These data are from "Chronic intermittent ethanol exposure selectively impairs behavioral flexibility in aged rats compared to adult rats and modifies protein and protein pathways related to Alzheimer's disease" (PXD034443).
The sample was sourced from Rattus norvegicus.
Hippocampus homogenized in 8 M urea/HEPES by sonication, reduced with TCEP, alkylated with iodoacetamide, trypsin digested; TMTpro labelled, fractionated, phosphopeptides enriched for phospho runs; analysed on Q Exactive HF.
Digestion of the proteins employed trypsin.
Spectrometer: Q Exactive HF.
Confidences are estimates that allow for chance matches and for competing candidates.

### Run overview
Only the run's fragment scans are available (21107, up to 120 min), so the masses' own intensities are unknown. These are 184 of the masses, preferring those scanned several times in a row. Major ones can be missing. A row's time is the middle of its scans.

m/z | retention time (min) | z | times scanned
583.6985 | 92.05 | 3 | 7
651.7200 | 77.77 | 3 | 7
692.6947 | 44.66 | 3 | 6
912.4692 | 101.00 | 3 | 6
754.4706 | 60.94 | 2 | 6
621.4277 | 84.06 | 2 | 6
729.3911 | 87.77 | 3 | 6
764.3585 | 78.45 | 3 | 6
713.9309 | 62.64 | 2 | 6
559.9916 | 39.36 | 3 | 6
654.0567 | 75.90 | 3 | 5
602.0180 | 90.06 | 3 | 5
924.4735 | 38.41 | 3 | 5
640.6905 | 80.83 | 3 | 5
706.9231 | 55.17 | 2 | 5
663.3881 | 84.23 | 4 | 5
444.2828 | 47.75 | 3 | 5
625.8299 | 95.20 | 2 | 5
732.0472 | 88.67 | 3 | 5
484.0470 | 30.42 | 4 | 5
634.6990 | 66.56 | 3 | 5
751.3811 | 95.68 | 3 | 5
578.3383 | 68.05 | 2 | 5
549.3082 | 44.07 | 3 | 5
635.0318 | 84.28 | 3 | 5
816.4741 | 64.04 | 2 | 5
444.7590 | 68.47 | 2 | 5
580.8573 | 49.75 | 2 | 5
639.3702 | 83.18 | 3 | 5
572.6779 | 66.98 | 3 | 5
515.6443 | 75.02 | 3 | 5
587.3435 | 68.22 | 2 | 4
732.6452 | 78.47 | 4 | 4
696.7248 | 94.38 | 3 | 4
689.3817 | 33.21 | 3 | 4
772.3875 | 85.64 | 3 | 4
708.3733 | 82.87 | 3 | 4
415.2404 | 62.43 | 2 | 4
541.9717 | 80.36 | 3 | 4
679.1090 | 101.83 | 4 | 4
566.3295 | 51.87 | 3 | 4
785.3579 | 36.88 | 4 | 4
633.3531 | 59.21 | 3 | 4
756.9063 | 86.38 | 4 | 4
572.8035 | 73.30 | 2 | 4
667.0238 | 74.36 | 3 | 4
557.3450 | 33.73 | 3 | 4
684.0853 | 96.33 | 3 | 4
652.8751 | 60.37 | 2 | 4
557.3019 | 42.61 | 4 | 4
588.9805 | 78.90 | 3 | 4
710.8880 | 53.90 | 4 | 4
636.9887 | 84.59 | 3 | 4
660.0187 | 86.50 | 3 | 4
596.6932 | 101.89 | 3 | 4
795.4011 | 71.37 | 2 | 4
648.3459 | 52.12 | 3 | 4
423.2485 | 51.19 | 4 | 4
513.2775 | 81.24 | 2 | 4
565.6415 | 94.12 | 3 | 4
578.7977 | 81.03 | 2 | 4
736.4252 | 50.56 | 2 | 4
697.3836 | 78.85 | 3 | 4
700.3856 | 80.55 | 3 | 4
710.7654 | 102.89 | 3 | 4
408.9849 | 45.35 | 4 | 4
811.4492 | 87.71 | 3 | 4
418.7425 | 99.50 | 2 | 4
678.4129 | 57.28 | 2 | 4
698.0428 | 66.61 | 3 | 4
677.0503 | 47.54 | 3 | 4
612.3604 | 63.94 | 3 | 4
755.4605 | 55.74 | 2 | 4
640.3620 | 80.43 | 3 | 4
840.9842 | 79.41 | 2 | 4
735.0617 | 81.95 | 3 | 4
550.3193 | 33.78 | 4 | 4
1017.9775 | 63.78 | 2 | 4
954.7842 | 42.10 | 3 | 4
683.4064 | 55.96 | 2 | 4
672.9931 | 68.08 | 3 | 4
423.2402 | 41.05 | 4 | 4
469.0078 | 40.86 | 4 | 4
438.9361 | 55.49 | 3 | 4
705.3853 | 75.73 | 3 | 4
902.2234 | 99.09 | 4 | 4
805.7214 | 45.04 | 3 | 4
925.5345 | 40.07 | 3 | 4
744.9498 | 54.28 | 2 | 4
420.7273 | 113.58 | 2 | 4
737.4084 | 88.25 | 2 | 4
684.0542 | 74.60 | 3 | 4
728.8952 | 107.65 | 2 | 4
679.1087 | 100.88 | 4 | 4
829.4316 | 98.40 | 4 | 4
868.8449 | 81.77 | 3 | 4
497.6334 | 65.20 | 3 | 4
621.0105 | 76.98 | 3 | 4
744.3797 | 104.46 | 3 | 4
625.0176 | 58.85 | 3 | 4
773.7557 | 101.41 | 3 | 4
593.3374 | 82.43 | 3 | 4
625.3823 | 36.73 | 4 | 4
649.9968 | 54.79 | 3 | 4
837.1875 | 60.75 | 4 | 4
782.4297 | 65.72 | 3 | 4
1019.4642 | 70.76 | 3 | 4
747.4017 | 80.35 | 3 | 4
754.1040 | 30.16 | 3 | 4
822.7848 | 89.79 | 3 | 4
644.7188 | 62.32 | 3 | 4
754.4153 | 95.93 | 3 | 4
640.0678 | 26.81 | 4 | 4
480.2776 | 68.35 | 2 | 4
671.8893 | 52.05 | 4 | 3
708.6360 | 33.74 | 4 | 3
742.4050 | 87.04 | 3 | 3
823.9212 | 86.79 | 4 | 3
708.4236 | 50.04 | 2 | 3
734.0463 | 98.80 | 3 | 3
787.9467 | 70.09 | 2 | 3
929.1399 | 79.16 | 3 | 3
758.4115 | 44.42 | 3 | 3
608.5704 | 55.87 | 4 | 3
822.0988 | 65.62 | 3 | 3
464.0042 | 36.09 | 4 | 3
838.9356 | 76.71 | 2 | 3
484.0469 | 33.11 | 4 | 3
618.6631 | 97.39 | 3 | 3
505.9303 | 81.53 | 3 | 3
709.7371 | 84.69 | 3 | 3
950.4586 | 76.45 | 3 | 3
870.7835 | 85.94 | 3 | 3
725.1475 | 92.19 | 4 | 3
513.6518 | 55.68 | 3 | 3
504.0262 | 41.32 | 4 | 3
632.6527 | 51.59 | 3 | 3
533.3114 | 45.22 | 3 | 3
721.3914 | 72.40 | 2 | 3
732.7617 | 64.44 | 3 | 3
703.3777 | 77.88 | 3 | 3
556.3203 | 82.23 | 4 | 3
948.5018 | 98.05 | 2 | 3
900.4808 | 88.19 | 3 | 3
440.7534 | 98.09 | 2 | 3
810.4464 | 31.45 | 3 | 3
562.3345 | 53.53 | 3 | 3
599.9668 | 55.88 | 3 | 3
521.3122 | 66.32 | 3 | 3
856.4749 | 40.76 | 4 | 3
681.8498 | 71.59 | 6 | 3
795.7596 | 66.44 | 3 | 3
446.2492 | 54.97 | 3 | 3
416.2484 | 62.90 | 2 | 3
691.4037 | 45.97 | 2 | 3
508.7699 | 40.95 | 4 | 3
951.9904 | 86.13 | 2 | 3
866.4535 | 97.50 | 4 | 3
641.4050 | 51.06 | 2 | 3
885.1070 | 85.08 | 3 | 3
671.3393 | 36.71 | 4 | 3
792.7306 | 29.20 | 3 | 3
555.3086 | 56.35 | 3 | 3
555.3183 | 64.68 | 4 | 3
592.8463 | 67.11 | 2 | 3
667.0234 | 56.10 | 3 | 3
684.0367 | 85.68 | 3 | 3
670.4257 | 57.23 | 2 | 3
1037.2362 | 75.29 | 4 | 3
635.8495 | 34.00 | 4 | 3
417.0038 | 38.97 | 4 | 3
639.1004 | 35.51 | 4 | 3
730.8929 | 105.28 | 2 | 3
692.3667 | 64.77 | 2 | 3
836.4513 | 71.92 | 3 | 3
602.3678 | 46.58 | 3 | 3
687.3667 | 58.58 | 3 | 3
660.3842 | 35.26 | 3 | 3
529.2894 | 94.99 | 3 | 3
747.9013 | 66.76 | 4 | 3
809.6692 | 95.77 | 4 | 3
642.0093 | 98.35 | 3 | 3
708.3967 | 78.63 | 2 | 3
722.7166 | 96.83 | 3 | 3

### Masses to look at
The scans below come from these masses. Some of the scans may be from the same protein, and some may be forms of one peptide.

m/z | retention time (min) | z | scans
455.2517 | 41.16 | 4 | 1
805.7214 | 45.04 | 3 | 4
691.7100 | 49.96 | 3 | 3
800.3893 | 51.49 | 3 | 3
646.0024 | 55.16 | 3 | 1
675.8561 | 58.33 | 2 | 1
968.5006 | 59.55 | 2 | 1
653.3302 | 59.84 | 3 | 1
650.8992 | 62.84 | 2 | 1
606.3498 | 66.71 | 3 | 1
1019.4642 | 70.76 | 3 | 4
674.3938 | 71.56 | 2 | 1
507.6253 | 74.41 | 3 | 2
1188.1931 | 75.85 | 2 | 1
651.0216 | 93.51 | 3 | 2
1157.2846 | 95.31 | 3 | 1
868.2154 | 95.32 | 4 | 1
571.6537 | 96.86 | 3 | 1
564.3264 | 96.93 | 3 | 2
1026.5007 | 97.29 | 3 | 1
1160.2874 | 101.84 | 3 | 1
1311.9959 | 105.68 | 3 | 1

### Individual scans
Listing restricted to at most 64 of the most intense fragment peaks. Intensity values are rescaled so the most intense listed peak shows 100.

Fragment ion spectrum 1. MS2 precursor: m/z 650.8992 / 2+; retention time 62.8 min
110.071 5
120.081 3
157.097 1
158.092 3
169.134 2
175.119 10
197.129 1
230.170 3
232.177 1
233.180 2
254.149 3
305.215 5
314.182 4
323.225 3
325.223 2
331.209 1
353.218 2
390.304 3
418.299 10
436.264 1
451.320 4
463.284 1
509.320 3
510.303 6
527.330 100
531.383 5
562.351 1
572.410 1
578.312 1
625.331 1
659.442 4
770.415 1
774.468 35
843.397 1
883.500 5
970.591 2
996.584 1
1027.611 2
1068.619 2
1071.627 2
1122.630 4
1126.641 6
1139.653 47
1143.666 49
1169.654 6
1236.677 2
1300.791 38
Likeliest peptide: [TMTpro]-LLQDPVGVR
Confidence: 0.99
Other candidates: n/a
Protein: Regulator of G-protein signaling 12 (Rgs12, O08774)
Peak labels: 175.119 = y1, 331.209 = y3, 527.330 = y5, 770.415 = y7, 883.500 = y8, 418.299 = b1, 531.383 = b2, 659.442 = b3, 774.468 = b4, 970.591 = b6, 1027.611 = b7, 158.092 = y1-17, 314.182 = y3-17, 510.303 = y5-17, 625.331 = y6-17, 390.304 = a1, 1300.791 = parent, 157.097 = int VG, 169.134 = int PV-28, 197.129 = int PV, 254.149 = int PVG, 353.218 = int PVGV, 305.215 = whole tag

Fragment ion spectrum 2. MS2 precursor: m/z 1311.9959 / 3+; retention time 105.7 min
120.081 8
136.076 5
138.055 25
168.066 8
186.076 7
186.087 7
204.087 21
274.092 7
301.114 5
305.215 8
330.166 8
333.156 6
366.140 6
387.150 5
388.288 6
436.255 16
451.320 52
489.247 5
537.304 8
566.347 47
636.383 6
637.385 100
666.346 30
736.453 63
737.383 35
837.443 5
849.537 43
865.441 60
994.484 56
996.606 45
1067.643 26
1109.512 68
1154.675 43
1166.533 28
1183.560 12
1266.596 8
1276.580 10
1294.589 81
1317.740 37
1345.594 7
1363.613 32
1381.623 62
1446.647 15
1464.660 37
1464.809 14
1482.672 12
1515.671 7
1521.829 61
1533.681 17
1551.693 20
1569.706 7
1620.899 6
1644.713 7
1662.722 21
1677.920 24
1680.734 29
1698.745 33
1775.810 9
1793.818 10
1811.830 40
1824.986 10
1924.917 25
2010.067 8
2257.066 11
Likeliest peptide: [TMTpro]-MTEAQEDGQSTSELIGQFGVGFYSAFLVADK[TMTpro]
Confidence: 0.99
Other candidates: n/a
Protein: Endoplasmin (Hsp90b1, Q66HD0)
Peak labels: 451.320 = y1, 566.347 = y2, 637.385 = y3, 736.453 = y4, 849.537 = y5, 996.606 = y6, 1067.643 = y7, 1154.675 = y8, 1317.740 = y9, 1464.809 = y10, 1521.829 = y11, 1620.899 = y12, 1677.920 = y13, 1824.986 = y14, 2010.067 = y16, 436.255 = b1, 537.304 = b2, 666.346 = b3, 737.383 = b4, 865.441 = b5, 994.484 = b6, 1109.512 = b7, 1166.533 = b8, 1294.589 = b9, 1381.623 = b10, 1482.672 = b11, 1569.706 = b12, 1698.745 = b13, 1811.830 = b14, 1924.917 = b15, 2257.066 = b18, 1276.580 = b9-18, 1363.613 = b10-18, 1464.660 = b11-18, 1551.693 = b12-18, 1680.734 = b13-18, 1793.818 = b14-18, 837.443 = a5, 1266.596 = a9, 186.087 = int GQ, 301.114 = int DGQ, 330.166 = int SEL, 333.156 = int GQF, 120.081 = imm F, 136.076 = imm Y, 305.215 = whole tag

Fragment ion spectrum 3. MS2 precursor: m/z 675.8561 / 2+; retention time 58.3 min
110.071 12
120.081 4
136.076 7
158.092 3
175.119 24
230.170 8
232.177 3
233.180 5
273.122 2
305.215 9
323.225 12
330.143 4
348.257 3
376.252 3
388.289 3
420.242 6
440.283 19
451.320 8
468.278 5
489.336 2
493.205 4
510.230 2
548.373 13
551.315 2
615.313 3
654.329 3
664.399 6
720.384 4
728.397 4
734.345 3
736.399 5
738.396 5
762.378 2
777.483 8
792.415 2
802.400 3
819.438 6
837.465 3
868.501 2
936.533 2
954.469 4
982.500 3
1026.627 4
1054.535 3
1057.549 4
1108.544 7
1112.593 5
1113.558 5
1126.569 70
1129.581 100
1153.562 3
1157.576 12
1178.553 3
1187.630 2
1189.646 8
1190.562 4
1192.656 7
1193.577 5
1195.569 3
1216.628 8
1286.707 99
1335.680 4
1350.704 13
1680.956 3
Likeliest peptide: [TMTpro]-YM[Oxidation]LLYGDR
Confidence: 0.90
Other candidates: n/a
Protein: Contactin-associated protein 1 (Cntnap1, P97846)
Peak labels: 175.119 = y1, 510.230 = y4, 736.399 = y6, 468.278 = b1, 615.313 = b2, 728.397 = b3, 158.092 = y1-17, 273.122 = y2-17, 330.143 = y3-17, 493.205 = y4-17, 819.438 = y7-64, 551.315 = b2-64, 664.399 = b3-64, 777.483 = b4-64, 1112.593 = b7-64, 440.283 = a1, 1350.704 = parent, 136.076 = imm Y, 305.215 = whole tag

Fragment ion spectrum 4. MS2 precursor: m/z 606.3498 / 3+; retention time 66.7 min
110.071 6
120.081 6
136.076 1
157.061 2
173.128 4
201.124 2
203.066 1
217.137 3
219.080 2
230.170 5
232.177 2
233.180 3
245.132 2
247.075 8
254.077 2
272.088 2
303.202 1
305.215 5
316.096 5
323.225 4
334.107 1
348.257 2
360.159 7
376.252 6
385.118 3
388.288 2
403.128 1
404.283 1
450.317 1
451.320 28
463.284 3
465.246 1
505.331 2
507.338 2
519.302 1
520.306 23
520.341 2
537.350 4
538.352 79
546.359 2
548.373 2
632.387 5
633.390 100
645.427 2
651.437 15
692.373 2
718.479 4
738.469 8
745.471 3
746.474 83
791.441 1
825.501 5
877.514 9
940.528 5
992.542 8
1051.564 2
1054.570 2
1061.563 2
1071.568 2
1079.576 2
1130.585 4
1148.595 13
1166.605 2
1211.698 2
Likeliest peptide: [TMTpro]-ASGIIMDSSISK[TMTpro]
Confidence: 0.99
Other candidates: n/a
Protein: Syntaxin-1A (Stx1a, P32851)
Peak labels: 451.320 = y1, 538.352 = y2, 651.437 = y3, 738.469 = y4, 825.501 = y5, 940.528 = y6, 1071.568 = y7, 376.252 = b1, 463.284 = b2, 520.306 = b3, 633.390 = b4, 746.474 = b5, 877.514 = b6, 992.542 = b7, 1079.576 = b8, 1166.605 = b9, 520.341 = y2-18, 1061.563 = b8-18, 1148.595 = b9-18, 348.257 = a1, 718.479 = a5, 173.128 = int SI-28, 201.124 = int SI, 203.066 = int DS, 217.137 = int IM-28, 219.080 = int MD-28, 245.132 = int IM, 247.075 = int MD, 316.096 = int MDS-18, 334.107 = int MDS, 360.159 = int IMD, 305.215 = whole tag

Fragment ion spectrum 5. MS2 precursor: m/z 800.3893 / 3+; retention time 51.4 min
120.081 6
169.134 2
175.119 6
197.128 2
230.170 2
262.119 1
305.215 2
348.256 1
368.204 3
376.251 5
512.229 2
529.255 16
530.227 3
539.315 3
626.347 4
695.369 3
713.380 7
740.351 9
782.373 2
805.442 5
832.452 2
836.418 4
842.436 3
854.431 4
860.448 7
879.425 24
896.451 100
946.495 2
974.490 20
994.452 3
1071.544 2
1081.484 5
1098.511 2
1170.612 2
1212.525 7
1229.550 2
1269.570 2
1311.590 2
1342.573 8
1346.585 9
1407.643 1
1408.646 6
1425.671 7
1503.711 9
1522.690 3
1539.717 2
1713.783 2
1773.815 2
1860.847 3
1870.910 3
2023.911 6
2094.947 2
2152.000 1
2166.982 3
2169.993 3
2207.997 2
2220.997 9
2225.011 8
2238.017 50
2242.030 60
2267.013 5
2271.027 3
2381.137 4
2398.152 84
Likeliest peptide: [TMTpro]-AYSSFNPVMSDPNRPPC[Carbamidomethyl]R
Confidence: 0.99
Other candidates: n/a
Protein: Carboxypeptidase E (Cpe, P15087)
Peak labels: 175.119 = y1, 529.255 = y4, 896.451 = y7, 1098.511 = y9, 1229.550 = y10, 1425.671 = y12, 1539.717 = y13, 1773.815 = y15, 1860.847 = y16, 2023.911 = y17, 376.251 = b1, 539.315 = b2, 626.347 = b3, 713.380 = b4, 860.448 = b5, 974.490 = b6, 1071.544 = b7, 1170.612 = b8, 1503.711 = b11, 1870.910 = b14, 512.229 = y4-17, 782.373 = y6-17, 879.425 = y7-17, 994.452 = y8-17, 1081.484 = y9-17, 1212.525 = y10-17, 1311.590 = y11-17, 1408.646 = y12-17, 1522.690 = y13-17, 695.369 = b4-18, 842.436 = b5-18, 348.256 = a1, 832.452 = a5, 946.495 = a6, 169.134 = int PV-28, 197.128 = int PV, 262.119 = int FN, 368.204 = int PNR, 530.227 = int PVMSD, 120.081 = imm F, 305.215 = whole tag

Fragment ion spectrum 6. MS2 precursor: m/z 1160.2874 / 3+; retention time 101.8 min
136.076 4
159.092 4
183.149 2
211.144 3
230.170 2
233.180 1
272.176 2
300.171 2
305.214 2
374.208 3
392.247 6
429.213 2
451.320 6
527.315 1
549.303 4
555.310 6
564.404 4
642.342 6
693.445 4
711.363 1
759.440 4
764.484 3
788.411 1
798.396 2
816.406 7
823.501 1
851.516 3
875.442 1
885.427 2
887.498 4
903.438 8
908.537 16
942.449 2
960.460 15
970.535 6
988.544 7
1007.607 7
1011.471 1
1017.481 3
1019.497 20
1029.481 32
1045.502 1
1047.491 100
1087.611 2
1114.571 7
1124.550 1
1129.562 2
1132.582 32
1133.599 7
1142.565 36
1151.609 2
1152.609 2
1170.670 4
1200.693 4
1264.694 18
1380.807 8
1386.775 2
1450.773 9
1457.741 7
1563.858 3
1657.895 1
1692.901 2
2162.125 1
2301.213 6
Likeliest peptide: [TMTpro]-PM[Oxidation]PLQTYIWLEYDQPLYVGSAELK[TMTpro]
Confidence: 0.90
Other candidates: [TMTpro]-P[Oxidation]MPLQTYIWLEYDQPLYVGSAELK[TMTpro], probability 0.05
These differ only in where the modification sits.
Protein: Contactin-associated protein 1 (Cntnap1, P97846)
Peak labels, taking the likeliest candidate: 451.320 = y1, 564.404 = y2, 693.445 = y3, 764.484 = y4, 851.516 = y5, 908.537 = y6, 1007.607 = y7, 1170.670 = y8, 1380.807 = y10, 549.303 = b2, 759.440 = b4, 887.498 = b5, 988.544 = b6, 1151.609 = b7, 1264.694 = b8, 1450.773 = b9, 1563.858 = b10, 1692.901 = b11, 823.501 = b5-64, 970.535 = b6-18, 1087.611 = b7-64, 1133.599 = b7-18, 1200.693 = b8-64, 1386.775 = b9-64, 374.208 = int PLY, 429.213 = int WLE, 136.076 = imm Y, 159.092 = imm W, 305.214 = whole tag, 1152.609 = b7+i

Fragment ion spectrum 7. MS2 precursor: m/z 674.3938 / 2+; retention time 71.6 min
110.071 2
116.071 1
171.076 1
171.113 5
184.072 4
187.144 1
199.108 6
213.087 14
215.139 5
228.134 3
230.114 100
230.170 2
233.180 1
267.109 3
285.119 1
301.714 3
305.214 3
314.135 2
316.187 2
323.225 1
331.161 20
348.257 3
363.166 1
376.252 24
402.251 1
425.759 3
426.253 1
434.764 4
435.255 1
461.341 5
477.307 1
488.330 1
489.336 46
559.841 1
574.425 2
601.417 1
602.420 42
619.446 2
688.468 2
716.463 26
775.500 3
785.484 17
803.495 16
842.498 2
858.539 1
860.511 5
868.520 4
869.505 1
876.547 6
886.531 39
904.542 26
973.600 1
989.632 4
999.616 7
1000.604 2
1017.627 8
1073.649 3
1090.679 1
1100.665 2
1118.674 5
Likeliest peptide: [TMTpro]-AIINSTITPN
Confidence: 0.99
Other candidates: n/a
Protein: Homer protein homolog 1 (Homer1, Q9Z214)
Peak labels: 230.114 = y2, 331.161 = y3, 376.252 = b1, 489.336 = b2, 602.420 = b3, 716.463 = b4, 803.495 = b5, 904.542 = b6, 1017.627 = b7, 1118.674 = b8, 213.087 = y2-17, 314.135 = y3-17, 785.484 = b5-18, 886.531 = b6-18, 999.616 = b7-18, 1000.604 = b7-17, 1100.665 = b8-18, 348.257 = a1, 461.341 = a2, 574.425 = a3, 688.468 = a4, 775.500 = a5, 876.547 = a6, 989.632 = a7, 1090.679 = a8, 171.113 = int TP-28, 187.144 = int TI-28, 199.108 = int TP, 215.139 = int TI, 228.134 = int IN, 316.187 = int TIT, 305.214 = whole tag

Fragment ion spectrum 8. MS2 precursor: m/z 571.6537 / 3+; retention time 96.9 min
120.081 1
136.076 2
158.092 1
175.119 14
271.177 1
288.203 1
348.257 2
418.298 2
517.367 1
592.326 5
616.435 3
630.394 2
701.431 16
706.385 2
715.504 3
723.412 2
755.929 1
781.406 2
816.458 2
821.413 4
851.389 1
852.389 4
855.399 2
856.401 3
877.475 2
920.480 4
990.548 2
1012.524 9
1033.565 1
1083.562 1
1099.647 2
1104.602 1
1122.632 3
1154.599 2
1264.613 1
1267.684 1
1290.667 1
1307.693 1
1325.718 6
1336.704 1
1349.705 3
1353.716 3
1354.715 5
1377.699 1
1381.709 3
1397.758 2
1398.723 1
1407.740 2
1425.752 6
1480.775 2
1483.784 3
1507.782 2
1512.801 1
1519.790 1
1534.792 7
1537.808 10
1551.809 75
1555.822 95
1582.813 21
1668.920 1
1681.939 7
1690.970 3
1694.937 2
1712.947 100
Likeliest peptide: [TMTpro]-TGEAIVDAALSALR, carrying a sodium ion in place of a proton (+21.982 Da) at an undetermined site
Confidence: 0.90
Other candidates: n/a
Protein: Protein disulfide-isomerase A6 (Pdia6, Q63081)
Peak labels: 175.119 = y1, 288.203 = y2, 630.394 = y6, 701.431 = y7, 1307.693 = y13, 592.326 = b3, 1012.524 = b7, 1083.562 = b8, 1154.599 = b9, 1267.684 = b10, 1354.715 = b11, 1425.752 = b12, 158.092 = y1-17, 271.177 = y2-17, 821.413 = y8-17, 920.480 = y9-17, 1033.565 = y10-17, 1104.602 = y11-17, 1290.667 = y13-17, 1336.704 = b11-18, 1407.740 = b12-18, 1397.758 = a12, 1712.947 = parent

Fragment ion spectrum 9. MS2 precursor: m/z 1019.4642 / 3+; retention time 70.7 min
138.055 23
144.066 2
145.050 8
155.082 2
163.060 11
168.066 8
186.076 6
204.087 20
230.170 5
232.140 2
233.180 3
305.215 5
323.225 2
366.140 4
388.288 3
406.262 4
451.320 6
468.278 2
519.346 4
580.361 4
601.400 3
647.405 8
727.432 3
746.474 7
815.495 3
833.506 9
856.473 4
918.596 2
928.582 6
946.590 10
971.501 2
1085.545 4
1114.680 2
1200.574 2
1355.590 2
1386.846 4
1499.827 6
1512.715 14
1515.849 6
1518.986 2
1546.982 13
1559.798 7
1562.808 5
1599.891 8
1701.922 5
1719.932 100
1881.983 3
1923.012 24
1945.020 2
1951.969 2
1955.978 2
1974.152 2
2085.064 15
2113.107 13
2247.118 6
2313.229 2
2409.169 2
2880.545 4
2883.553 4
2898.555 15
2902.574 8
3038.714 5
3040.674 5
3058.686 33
Likeliest peptide: no peptide assigned

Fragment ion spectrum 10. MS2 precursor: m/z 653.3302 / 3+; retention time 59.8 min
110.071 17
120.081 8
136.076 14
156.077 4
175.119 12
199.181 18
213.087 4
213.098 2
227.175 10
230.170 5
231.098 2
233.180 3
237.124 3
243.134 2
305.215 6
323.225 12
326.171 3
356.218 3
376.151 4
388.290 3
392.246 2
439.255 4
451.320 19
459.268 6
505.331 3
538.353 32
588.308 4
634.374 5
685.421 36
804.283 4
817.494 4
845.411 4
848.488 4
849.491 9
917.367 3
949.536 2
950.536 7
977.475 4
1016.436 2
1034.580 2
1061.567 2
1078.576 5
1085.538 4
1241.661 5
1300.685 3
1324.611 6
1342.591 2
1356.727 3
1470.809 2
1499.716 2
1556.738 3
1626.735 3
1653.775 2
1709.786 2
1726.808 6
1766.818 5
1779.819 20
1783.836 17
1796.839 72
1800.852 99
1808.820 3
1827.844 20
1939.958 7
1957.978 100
Likeliest peptide: [TMTpro]-SIEQSIEQEEGLNR plus a sodium ion in place of a proton (+21.982 Da), site not determined
Confidence: 0.40
Other candidates: n/a
Protein: Syntaxin-1A (Stx1a, P32851), if the peptide is right
Peak labels: 175.119 = y1, 459.268 = y4, 588.308 = y5, 845.411 = y7, 1324.611 = y11, 392.246 = b1, 505.331 = b2, 634.374 = b3, 1499.716 = b10, 1556.738 = b11, 1957.978 = parent, 305.215 = whole tag

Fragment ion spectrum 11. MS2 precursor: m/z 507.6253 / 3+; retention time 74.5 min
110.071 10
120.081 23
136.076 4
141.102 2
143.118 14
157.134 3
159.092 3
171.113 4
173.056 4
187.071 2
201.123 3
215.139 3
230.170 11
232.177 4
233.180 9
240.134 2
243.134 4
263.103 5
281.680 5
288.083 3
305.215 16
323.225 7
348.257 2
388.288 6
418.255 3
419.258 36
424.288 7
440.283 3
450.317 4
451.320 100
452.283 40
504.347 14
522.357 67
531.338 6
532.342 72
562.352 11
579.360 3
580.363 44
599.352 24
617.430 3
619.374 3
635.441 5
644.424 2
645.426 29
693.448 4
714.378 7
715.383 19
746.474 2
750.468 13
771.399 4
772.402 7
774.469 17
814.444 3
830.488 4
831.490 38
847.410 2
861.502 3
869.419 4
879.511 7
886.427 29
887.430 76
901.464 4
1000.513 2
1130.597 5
Likeliest peptide: [TMTpro]-FFDGDLAK[TMTpro]
Confidence: 0.99
Other candidates: n/a
Protein: Glucosamine-6-phosphate isomerase (Gnpda1, A0A8I6AB87)
Peak labels: 451.320 = y1, 522.357 = y2, 635.441 = y3, 750.468 = y4, 452.283 = b1, 599.352 = b2, 714.378 = b3, 771.399 = b4, 886.427 = b5, 504.347 = y2-18, 617.430 = y3-18, 424.288 = a1, 288.083 = int DGD, 120.081 = imm F, 305.215 = whole tag

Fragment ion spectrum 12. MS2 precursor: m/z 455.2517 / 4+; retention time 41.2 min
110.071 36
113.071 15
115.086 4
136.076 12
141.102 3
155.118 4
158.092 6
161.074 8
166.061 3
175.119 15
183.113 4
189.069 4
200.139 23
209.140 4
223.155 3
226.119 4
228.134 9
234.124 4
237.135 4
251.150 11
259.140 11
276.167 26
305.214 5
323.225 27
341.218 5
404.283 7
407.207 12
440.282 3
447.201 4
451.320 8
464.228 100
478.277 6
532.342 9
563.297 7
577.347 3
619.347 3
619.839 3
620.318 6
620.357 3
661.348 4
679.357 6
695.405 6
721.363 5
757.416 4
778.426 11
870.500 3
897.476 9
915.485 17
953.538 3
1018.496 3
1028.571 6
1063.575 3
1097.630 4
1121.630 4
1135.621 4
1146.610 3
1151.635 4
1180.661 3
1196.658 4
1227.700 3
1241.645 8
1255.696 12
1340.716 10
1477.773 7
Likeliest peptide: [TMTpro]-NLLHVTDTGVGMTR
Confidence: 0.99
Other candidates: n/a
Protein: Endoplasmin (Hsp90b1, Q66HD0)
Peak labels: 175.119 = y1, 276.167 = y2, 407.207 = y3, 464.228 = y4, 563.297 = y5, 620.318 = y6, 721.363 = y7, 532.342 = b2, 1097.630 = b7, 1255.696 = b9, 158.092 = y1-17, 259.140 = y2-17, 447.201 = y4-17, 1018.496 = y10-18, 1180.661 = b8-18, 619.347 = b9-18(2+), 619.839 = b9-17(2+), 1227.700 = a9, 161.074 = int GM-28, 189.069 = int GM, 209.140 = int HV-28, 223.155 = int LH-28, 237.135 = int HV, 251.150 = int LH, 110.071 = imm H, 305.214 = whole tag

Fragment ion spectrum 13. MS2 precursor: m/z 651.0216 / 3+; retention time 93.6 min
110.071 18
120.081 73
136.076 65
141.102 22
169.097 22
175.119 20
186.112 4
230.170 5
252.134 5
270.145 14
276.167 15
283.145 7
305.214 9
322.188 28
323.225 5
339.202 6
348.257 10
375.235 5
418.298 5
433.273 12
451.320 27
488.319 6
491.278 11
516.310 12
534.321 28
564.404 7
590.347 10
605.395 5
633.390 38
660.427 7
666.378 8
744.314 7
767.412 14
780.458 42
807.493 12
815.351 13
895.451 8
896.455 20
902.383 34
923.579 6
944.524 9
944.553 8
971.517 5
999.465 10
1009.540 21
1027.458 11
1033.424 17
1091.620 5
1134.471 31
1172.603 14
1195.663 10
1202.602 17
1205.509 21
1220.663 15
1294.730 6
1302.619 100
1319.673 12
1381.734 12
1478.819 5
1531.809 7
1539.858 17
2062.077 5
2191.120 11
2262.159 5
Likeliest peptide: [TMTpro]-QTVFYLEDYLTVR
Confidence: 0.98
Other candidates: n/a
Protein: Protein arginine methyltransferase 8 (Prmt8, A0ABK0M8P3)
Peak labels: 175.119 = y1, 375.235 = y3, 488.319 = y4, 895.451 = y7, 433.273 = b1, 534.321 = b2, 633.390 = b3, 780.458 = b4, 516.310 = b2-18, 605.395 = a3, 120.081 = imm F, 136.076 = imm Y, 305.214 = whole tag

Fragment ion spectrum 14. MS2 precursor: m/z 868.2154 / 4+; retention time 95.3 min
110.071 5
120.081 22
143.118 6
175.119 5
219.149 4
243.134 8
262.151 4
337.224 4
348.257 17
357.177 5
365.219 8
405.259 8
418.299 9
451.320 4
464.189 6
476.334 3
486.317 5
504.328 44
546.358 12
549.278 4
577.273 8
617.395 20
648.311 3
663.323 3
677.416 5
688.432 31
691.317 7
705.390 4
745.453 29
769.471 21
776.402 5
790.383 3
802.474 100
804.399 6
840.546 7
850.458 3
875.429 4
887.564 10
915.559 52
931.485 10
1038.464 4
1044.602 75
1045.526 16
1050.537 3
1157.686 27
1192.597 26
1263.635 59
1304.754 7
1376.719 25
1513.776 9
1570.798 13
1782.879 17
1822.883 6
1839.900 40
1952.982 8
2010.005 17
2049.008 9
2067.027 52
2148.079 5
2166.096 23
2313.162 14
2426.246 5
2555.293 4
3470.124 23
Likeliest peptide: [TMTpro]-IQAAGGIELFVGGIGPDGHIAFNEPGSSLVSR
Confidence: 0.99
Other candidates: n/a
Protein: Glucosamine-6-phosphate isomerase (Gnpda1, A0A8I6AB87)
Peak labels: 175.119 = y1, 262.151 = y2, 705.390 = y7, 931.485 = y9, 1045.526 = y10, 1192.597 = y11, 1263.635 = y12, 1376.719 = y13, 1513.776 = y14, 1570.798 = y15, 1782.879 = y17, 1839.900 = y18, 1952.982 = y19, 2010.005 = y20, 2067.027 = y21, 2166.096 = y22, 2313.162 = y23, 2426.246 = y24, 2555.293 = y25, 418.299 = b1, 546.358 = b2, 617.395 = b3, 688.432 = b4, 745.453 = b5, 802.474 = b6, 915.559 = b7, 1044.602 = b8, 1157.686 = b9, 1304.754 = b10, 1822.883 = y18-17, 2049.008 = y21-18, 2148.079 = y22-18, 887.564 = a7, 243.134 = int IE, 357.177 = int GGIE, 110.071 = imm H, 120.081 = imm F

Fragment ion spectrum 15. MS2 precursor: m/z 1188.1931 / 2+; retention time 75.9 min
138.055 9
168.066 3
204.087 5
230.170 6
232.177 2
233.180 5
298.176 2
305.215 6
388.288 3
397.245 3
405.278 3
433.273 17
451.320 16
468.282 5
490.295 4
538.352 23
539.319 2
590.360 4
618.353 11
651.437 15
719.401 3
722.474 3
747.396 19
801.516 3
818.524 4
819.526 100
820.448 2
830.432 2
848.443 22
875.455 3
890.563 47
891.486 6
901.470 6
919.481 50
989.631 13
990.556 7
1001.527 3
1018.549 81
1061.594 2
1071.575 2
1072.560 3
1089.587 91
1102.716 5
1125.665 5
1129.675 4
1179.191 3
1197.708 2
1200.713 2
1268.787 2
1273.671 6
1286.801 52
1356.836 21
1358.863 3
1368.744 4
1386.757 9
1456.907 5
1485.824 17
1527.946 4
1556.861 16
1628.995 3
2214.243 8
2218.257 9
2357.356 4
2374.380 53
Likeliest peptide: [TMTpro]-QGQETAVAPSLVAPALSK[TMTpro]
Confidence: 0.99
Other candidates: n/a
Protein: Microtubule-associated protein RP/EB family member 1 (Mapre1, Q66HR2)
Peak labels: 451.320 = y1, 538.352 = y2, 651.437 = y3, 722.474 = y4, 819.526 = y5, 890.563 = y6, 989.631 = y7, 1102.716 = y8, 1286.801 = y10, 1456.907 = y12, 1527.946 = y13, 1628.995 = y14, 433.273 = b1, 490.295 = b2, 618.353 = b3, 747.396 = b4, 848.443 = b5, 919.481 = b6, 1018.549 = b7, 1089.587 = b8, 1273.671 = b10, 1386.757 = b11, 1485.824 = b12, 1556.861 = b13, 801.516 = y5-18, 1268.787 = y10-18, 830.432 = b5-18, 901.470 = b6-18, 1001.527 = b7-17, 1071.575 = b8-18, 1072.560 = b8-17, 1368.744 = b11-18, 405.278 = a1, 590.360 = a3, 719.401 = a4, 820.448 = a5, 891.486 = a6, 990.556 = a7, 1061.594 = a8, 1179.191 = parent-18(2+), 298.176 = int PSL, 397.245 = int PSLV, 468.282 = int PSLVA, 305.215 = whole tag

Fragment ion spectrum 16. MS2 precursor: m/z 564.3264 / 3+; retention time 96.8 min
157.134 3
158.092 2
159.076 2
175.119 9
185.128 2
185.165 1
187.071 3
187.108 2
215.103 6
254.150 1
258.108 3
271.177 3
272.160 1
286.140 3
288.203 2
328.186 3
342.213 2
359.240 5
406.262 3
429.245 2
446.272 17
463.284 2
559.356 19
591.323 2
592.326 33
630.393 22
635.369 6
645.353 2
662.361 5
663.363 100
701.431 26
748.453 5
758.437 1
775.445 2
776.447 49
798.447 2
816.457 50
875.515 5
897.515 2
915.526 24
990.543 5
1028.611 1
Against scan 8, the neutral mass is about 21.98 Da lighter. Shared peaks include scan 8's b3, y1, y2, y6 and y7. Shifted by that mass: scan 8's b7 to 990.543.
Likeliest peptide: [TMTpro]-TGEAIVDAALSALR
Confidence: 0.99
Other candidates: n/a
Protein: Protein disulfide-isomerase A6 (Pdia6, Q63081)
Peak labels: 175.119 = y1, 288.203 = y2, 359.240 = y3, 446.272 = y4, 559.356 = y5, 630.393 = y6, 701.431 = y7, 816.457 = y8, 915.526 = y9, 1028.611 = y10, 406.262 = b1, 463.284 = b2, 592.326 = b3, 663.363 = b4, 776.447 = b5, 875.515 = b6, 990.543 = b7, 158.092 = y1-17, 271.177 = y2-17, 342.213 = y3-17, 429.245 = y4-17, 798.447 = y8-18, 897.515 = y9-18, 645.353 = b4-18, 758.437 = b5-18, 635.369 = a4, 748.453 = a5, 157.134 = int AI-28, 159.076 = int SA, 185.128 = int AI, 187.071 = int GE, 187.108 = int VD-28, 215.103 = int VD, 254.150 = int ALS-18, 258.108 = int GEA, 272.160 = int ALS, 286.140 = int VDA, 328.186 = int IVD

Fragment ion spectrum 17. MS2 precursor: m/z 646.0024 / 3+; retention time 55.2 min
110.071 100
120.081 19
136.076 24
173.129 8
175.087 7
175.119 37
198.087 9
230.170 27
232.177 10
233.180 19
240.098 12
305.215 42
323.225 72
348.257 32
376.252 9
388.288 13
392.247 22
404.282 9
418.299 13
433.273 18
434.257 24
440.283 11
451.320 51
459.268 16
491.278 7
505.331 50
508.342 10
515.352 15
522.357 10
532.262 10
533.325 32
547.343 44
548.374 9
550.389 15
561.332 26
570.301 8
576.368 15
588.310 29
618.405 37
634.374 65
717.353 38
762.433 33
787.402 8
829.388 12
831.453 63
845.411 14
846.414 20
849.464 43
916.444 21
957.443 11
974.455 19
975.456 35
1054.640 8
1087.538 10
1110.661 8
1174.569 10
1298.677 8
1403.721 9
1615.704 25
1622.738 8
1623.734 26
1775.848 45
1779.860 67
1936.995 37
Likeliest peptide: [TMTpro]-SIEQSIEQEEGLNR
Confidence: 0.99
Other candidates: n/a
Protein: Syntaxin-1A (Stx1a, P32851)
Peak labels: 175.119 = y1, 459.268 = y4, 588.310 = y5, 717.353 = y6, 845.411 = y7, 974.455 = y8, 1087.538 = y9, 1174.569 = y10, 392.247 = b1, 505.331 = b2, 634.374 = b3, 762.433 = b4, 849.464 = b5, 570.301 = y5-18, 831.453 = b5-18, 305.215 = whole tag

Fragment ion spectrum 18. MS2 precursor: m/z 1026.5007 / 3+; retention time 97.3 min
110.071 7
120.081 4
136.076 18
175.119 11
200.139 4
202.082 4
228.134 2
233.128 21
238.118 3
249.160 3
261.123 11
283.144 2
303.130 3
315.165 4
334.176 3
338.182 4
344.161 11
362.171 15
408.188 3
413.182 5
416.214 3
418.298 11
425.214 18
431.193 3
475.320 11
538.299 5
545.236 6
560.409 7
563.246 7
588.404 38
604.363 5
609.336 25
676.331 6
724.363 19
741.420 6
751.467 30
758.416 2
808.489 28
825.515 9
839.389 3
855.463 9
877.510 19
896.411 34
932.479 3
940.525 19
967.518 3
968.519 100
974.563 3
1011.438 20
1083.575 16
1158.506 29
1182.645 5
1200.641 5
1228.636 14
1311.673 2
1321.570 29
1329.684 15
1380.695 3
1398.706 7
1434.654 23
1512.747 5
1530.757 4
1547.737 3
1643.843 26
Likeliest peptide: [TMTpro]-LGIYGC[Carbamidomethyl]PYTSNILYFDGDDAISYR
Confidence: 0.99
Other candidates: n/a
Protein: Contactin-associated protein 1 (Cntnap1, P97846)
Peak labels: 175.119 = y1, 338.182 = y2, 425.214 = y3, 538.299 = y4, 609.336 = y5, 724.363 = y6, 839.389 = y7, 896.411 = y8, 1011.438 = y9, 1158.506 = y10, 1321.570 = y11, 1434.654 = y12, 1547.737 = y13, 418.298 = b1, 475.320 = b2, 588.404 = b3, 751.467 = b4, 808.489 = b5, 968.519 = b6, 1228.636 = b8, 1329.684 = b9, 1530.757 = b11, 1643.843 = b12, 408.188 = y3-17, 1311.673 = b9-18, 1398.706 = b10-18, 1512.747 = b11-18, 560.409 = a3, 940.525 = a6, 1200.641 = a8, 200.139 = int NI-28, 202.082 = int SN, 228.134 = int NI, 233.128 = int PY-28, 261.123 = int PY, 303.130 = int TSN, 315.165 = int SNI, 334.176 = int GIY, 344.161 = int PYT-18, 362.171 = int PYT, 416.214 = int TSNI, 563.246 = int PYTSN, 676.331 = int PYTSNI, 120.081 = imm F, 136.076 = imm Y

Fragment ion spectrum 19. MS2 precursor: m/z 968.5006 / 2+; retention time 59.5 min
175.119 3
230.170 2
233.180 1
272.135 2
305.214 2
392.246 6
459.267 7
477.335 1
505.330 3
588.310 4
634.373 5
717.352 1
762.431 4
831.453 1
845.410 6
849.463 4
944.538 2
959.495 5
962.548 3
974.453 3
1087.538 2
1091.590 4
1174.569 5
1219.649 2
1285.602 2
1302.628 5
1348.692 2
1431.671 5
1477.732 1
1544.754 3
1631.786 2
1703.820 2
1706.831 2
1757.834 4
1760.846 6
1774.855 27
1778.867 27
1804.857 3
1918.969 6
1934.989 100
Same neutral mass as scan 17, in a different charge state, but 4 min later. The peaks in common include scan 17's y1, y4, y5, y6, y7, y8, y9 and y10.
Likeliest peptide: [TMTpro]-SIEQSIEQEEGLNR
Confidence: 0.99
Other candidates: n/a
Protein: Syntaxin-1A (Stx1a, P32851)
Peak labels: 175.119 = y1, 459.267 = y4, 588.310 = y5, 717.352 = y6, 845.410 = y7, 974.453 = y8, 1087.538 = y9, 1174.569 = y10, 1302.628 = y11, 1431.671 = y12, 1544.754 = y13, 392.246 = b1, 505.330 = b2, 634.373 = b3, 762.431 = b4, 849.463 = b5, 962.548 = b6, 1091.590 = b7, 1219.649 = b8, 1348.692 = b9, 1477.732 = b10, 272.135 = y2-17, 1285.602 = y11-17, 831.453 = b5-18, 944.538 = b6-18, 477.335 = a2, 959.495 = parent-18(2+), 305.214 = whole tag

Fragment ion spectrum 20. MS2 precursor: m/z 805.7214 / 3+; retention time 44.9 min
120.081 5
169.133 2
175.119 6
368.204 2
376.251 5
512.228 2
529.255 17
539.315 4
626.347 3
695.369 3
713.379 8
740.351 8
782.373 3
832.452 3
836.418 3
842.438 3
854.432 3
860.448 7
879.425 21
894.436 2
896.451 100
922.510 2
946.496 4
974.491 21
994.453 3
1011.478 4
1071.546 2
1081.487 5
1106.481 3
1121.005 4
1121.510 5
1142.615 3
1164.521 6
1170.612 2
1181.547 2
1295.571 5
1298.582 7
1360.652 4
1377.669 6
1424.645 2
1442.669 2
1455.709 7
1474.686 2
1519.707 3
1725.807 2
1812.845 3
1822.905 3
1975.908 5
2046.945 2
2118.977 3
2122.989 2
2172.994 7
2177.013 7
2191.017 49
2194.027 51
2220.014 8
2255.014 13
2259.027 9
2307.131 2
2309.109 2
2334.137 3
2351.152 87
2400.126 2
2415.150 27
Against scan 5, this peptide measures about 16.00 Da heavier. The peaks in common include that scan's b4, b5, b6, b7, b8, y1, y4 and y7. Shifted by that mass: that scan's b11 to 1519.707.
Likeliest peptide: [TMTpro]-AYSSFNPVM[Oxidation]SDPNRPPC[Carbamidomethyl]R
Confidence: 0.99
Other candidates: n/a
Protein: Carboxypeptidase E (Cpe, P15087)
Peak labels: 175.119 = y1, 529.255 = y4, 896.451 = y7, 1011.478 = y8, 376.251 = b1, 539.315 = b2, 626.347 = b3, 713.379 = b4, 860.448 = b5, 974.491 = b6, 1071.546 = b7, 1170.612 = b8, 1519.707 = b11, 512.228 = y4-17, 782.373 = y6-17, 879.425 = y7-17, 994.453 = y8-17, 1081.487 = y9-17, 1181.547 = y10-64, 1377.669 = y12-64, 1424.645 = y12-17, 1725.807 = y15-64, 1812.845 = y16-64, 1975.908 = y17-64, 695.369 = b4-18, 842.438 = b5-18, 1455.709 = b11-64, 1822.905 = b14-64, 832.452 = a5, 946.496 = a6, 1142.615 = a8, 2415.150 = parent, 368.204 = int PNR, 120.081 = imm F

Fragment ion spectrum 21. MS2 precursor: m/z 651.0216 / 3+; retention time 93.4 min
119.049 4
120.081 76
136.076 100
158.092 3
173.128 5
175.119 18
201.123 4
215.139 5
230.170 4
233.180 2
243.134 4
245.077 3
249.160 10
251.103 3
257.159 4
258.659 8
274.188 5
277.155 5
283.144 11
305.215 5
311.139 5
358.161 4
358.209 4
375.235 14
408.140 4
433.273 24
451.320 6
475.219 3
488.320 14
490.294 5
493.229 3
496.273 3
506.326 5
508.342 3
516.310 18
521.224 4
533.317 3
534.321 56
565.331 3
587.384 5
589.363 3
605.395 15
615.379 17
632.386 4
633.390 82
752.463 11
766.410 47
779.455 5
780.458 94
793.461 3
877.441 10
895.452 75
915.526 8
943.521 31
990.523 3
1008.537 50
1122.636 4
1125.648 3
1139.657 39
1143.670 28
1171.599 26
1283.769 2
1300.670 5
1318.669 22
Same precursor as scan 13 and at about the same time. Shared peaks include that scan's b1, b2, b3, b4, y1, y3, y4 and y7.
Likeliest peptide: [TMTpro]-QTVFYLEDYLTVR
Confidence: 0.99
Other candidates: n/a
Protein: Protein arginine methyltransferase 8 (Prmt8, A0ABK0M8P3)
Peak labels: 175.119 = y1, 274.188 = y2, 375.235 = y3, 488.320 = y4, 766.410 = y6, 895.452 = y7, 1008.537 = y8, 1171.599 = y9, 1318.669 = y10, 433.273 = b1, 534.321 = b2, 633.390 = b3, 780.458 = b4, 943.521 = b5, 1300.670 = b8, 158.092 = y1-17, 257.159 = y2-17, 358.209 = y3-17, 877.441 = y7-18, 990.523 = y8-18, 516.310 = b2-18, 615.379 = b3-18, 506.326 = a2, 605.395 = a3, 752.463 = a4, 915.526 = a5, 173.128 = int TV-28, 201.123 = int TV, 215.139 = int LT, 243.134 = int LE, 245.077 = int ED, 249.160 = int YL-28, 277.155 = int YL, 283.144 = int FY-28, 311.139 = int FY, 358.161 = int LED, 408.140 = int EDY, 493.229 = int DYLT, 521.224 = int YLED, 120.081 = imm F, 136.076 = imm Y, 305.215 = whole tag

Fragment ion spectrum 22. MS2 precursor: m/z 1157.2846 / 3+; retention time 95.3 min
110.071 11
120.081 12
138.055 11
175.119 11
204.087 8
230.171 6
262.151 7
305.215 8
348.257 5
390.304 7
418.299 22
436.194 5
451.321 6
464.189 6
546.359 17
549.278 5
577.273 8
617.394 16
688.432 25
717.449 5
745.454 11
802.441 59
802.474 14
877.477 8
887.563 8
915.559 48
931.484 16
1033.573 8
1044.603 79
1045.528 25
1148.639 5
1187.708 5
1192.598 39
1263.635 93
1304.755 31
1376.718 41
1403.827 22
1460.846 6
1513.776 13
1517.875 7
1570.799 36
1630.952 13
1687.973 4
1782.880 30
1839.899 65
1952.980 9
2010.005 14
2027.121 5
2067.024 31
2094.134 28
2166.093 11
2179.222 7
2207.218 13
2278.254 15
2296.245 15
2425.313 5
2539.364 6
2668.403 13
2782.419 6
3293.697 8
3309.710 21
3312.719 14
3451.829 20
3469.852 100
The same neutral mass as scan 14, at another charge and at about the same time. Shared peaks include that scan's y14, y15, y17, y18, y19, y20, y21 and y22.
Likeliest peptide: [TMTpro]-IQAAGGIELFVGGIGPDGHIAFNEPGSSLVSR
Confidence: 0.99
Other candidates: n/a
Protein: Glucosamine-6-phosphate isomerase (Gnpda1, A0A8I6AB87)
Peak labels: 175.119 = y1, 262.151 = y2, 802.441 = y8, 931.484 = y9, 1045.528 = y10, 1192.598 = y11, 1263.635 = y12, 1376.718 = y13, 1513.776 = y14, 1570.799 = y15, 1782.880 = y17, 1839.899 = y18, 1952.980 = y19, 2010.005 = y20, 2067.024 = y21, 2166.093 = y22, 2782.419 = y28, 418.299 = b1, 546.359 = b2, 617.394 = b3, 688.432 = b4, 745.454 = b5, 802.474 = b6, 915.559 = b7, 1044.603 = b8, 1304.755 = b10, 1403.827 = b11, 1460.846 = b12, 1517.875 = b13, 1630.952 = b14, 1687.973 = b15, 2094.134 = b19, 2207.218 = b20, 2278.254 = b21, 2425.313 = b22, 2539.364 = b23, 2668.403 = b24, 390.304 = a1, 887.563 = a7, 2179.222 = a20, 3469.852 = parent, 110.071 = imm H, 120.081 = imm F, 305.215 = whole tag
Apparently also in the isolation window: [TMTpro]-GLLEC[Carbamidomethyl]PLDC[Carbamidomethyl]SGPVC[Carbamidomethyl]PAFC[Carbamidomethyl]FIGGGAVQLQEPVGTK[TMTpro]PER (4+, m/z 1156.84): 717.449 = b4, 877.477 = b5, 1187.708 = y8, 2027.121 = y17

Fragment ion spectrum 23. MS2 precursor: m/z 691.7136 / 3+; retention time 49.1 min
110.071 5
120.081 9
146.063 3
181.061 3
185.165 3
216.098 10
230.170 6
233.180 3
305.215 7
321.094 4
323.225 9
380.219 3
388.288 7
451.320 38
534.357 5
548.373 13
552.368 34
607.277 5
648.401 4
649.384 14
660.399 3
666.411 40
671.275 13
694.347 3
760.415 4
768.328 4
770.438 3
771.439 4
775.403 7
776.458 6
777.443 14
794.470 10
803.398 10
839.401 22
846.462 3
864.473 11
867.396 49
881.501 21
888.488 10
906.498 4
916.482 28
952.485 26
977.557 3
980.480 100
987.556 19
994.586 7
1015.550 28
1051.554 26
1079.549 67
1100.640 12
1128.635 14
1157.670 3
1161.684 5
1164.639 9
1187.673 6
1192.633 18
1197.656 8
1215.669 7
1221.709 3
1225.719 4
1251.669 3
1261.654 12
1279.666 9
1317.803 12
Likeliest peptide: [Acetyl]-MM[Oxidation]GHRPVLVLSQNTK[TMTpro]
Confidence: 0.95
Other candidates: n/a
Protein: T-complex protein 1 subunit gamma (Cct3, Q6P502)
Peak labels: 451.320 = y1, 552.368 = y2, 666.411 = y3, 794.470 = y4, 881.501 = y5, 994.586 = y6, 321.094 = b2, 671.275 = b5, 768.328 = b6, 867.396 = b7, 980.480 = b8, 1079.549 = b9, 1192.633 = b10, 1279.666 = b11, 534.357 = y2-18, 648.401 = y3-18, 649.384 = y3-17, 776.458 = y4-18, 777.443 = y4-17, 864.473 = y5-17, 977.557 = y6-17, 607.277 = b5-64, 916.482 = b8-64, 1015.550 = b9-64, 1128.635 = b10-64, 1215.669 = b11-64, 1261.654 = b11-18, 803.398 = b14-17(2+), 146.063 = a1, 839.401 = a7, 952.485 = a8, 1051.554 = a9, 1164.639 = a10, 1251.669 = a11, 216.098 = int SQ, 110.071 = imm H, 305.215 = whole tag

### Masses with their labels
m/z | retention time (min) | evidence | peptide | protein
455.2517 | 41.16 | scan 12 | [TMTpro]-NLLHVTDTGVGMTR | Hsp90b1
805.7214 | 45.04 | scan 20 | [TMTpro]-AYSSFNPVM[Oxidation]SDPNRPPC[Carbamidomethyl]R | Cpe
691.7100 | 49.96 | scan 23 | [Acetyl]-MM[Oxidation]GHRPVLVLSQNTK[TMTpro] | Cct3
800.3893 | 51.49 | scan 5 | [TMTpro]-AYSSFNPVMSDPNRPPC[Carbamidomethyl]R | Cpe
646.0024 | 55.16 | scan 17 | [TMTpro]-SIEQSIEQEEGLNR | Stx1a
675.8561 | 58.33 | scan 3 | [TMTpro]-YM[Oxidation]LLYGDR | Cntnap1
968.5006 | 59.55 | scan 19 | [TMTpro]-SIEQSIEQEEGLNR | Stx1a
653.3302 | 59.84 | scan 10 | [TMTpro]-SIEQSIEQEEGLNR, carrying a sodium ion in place of a proton (+21.982 Da) at an undetermined site (only a guess) | Stx1a, if the peptide is right
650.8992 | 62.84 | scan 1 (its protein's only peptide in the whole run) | [TMTpro]-LLQDPVGVR | Rgs12 (rests on one peptide)
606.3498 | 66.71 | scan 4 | [TMTpro]-ASGIIMDSSISK[TMTpro] | Stx1a
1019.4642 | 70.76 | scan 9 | not assigned | -
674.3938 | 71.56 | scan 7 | [TMTpro]-AIINSTITPN | Homer1
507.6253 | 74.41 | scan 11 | [TMTpro]-FFDGDLAK[TMTpro] | Gnpda1
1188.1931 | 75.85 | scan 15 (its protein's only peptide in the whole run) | [TMTpro]-QGQETAVAPSLVAPALSK[TMTpro] | Mapre1 (rests on one peptide)
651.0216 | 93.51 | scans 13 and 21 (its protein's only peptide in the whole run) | [TMTpro]-QTVFYLEDYLTVR | Prmt8 (rests on one peptide)
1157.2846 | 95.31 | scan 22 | [TMTpro]-IQAAGGIELFVGGIGPDGHIAFNEPGSSLVSR | Gnpda1
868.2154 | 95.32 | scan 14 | [TMTpro]-IQAAGGIELFVGGIGPDGHIAFNEPGSSLVSR | Gnpda1
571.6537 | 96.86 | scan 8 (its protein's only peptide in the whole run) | [TMTpro]-TGEAIVDAALSALR plus a sodium ion in place of a proton (+21.982 Da), site not determined | Pdia6 (rests on one peptide)
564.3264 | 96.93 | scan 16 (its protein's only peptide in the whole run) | [TMTpro]-TGEAIVDAALSALR | Pdia6 (rests on one peptide)
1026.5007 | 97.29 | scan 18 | [TMTpro]-LGIYGC[Carbamidomethyl]PYTSNILYFDGDDAISYR | Cntnap1
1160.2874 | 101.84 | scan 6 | [TMTpro]-PM[Oxidation]PLQTYIWLEYDQPLYVGSAELK[TMTpro] (site uncertain) | Cntnap1
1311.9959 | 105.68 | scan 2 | [TMTpro]-MTEAQEDGQSTSELIGQFGVGFYSAFLVADK[TMTpro] | Hsp90b1

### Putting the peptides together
- Scans 2 and 12: 2 peptides of Endoplasmin (Hsp90b1, Q66HD0). These scans cover residues 143-156 and 178-208 of its 804 residues.
- Scans 3, 6 and 18: 3 peptides of Contactin-associated protein 1 (Cntnap1, P97846). These scans cover residues 101-108, 164-187 and 901-924 of its 1381 residues.
- Scans 4, 17 and 19: 2 peptides of Syntaxin-1A (Stx1a, P32851). These scans cover residues 95-108 and 178-189 of its 288 residues. Scan 10 may belong here too.
- Scans 11, 14 and 22: 2 peptides of Glucosamine-6-phosphate isomerase (Gnpda1, A0A8I6AB87). These scans cover residues 224-255 and 272-279 of its 388 residues.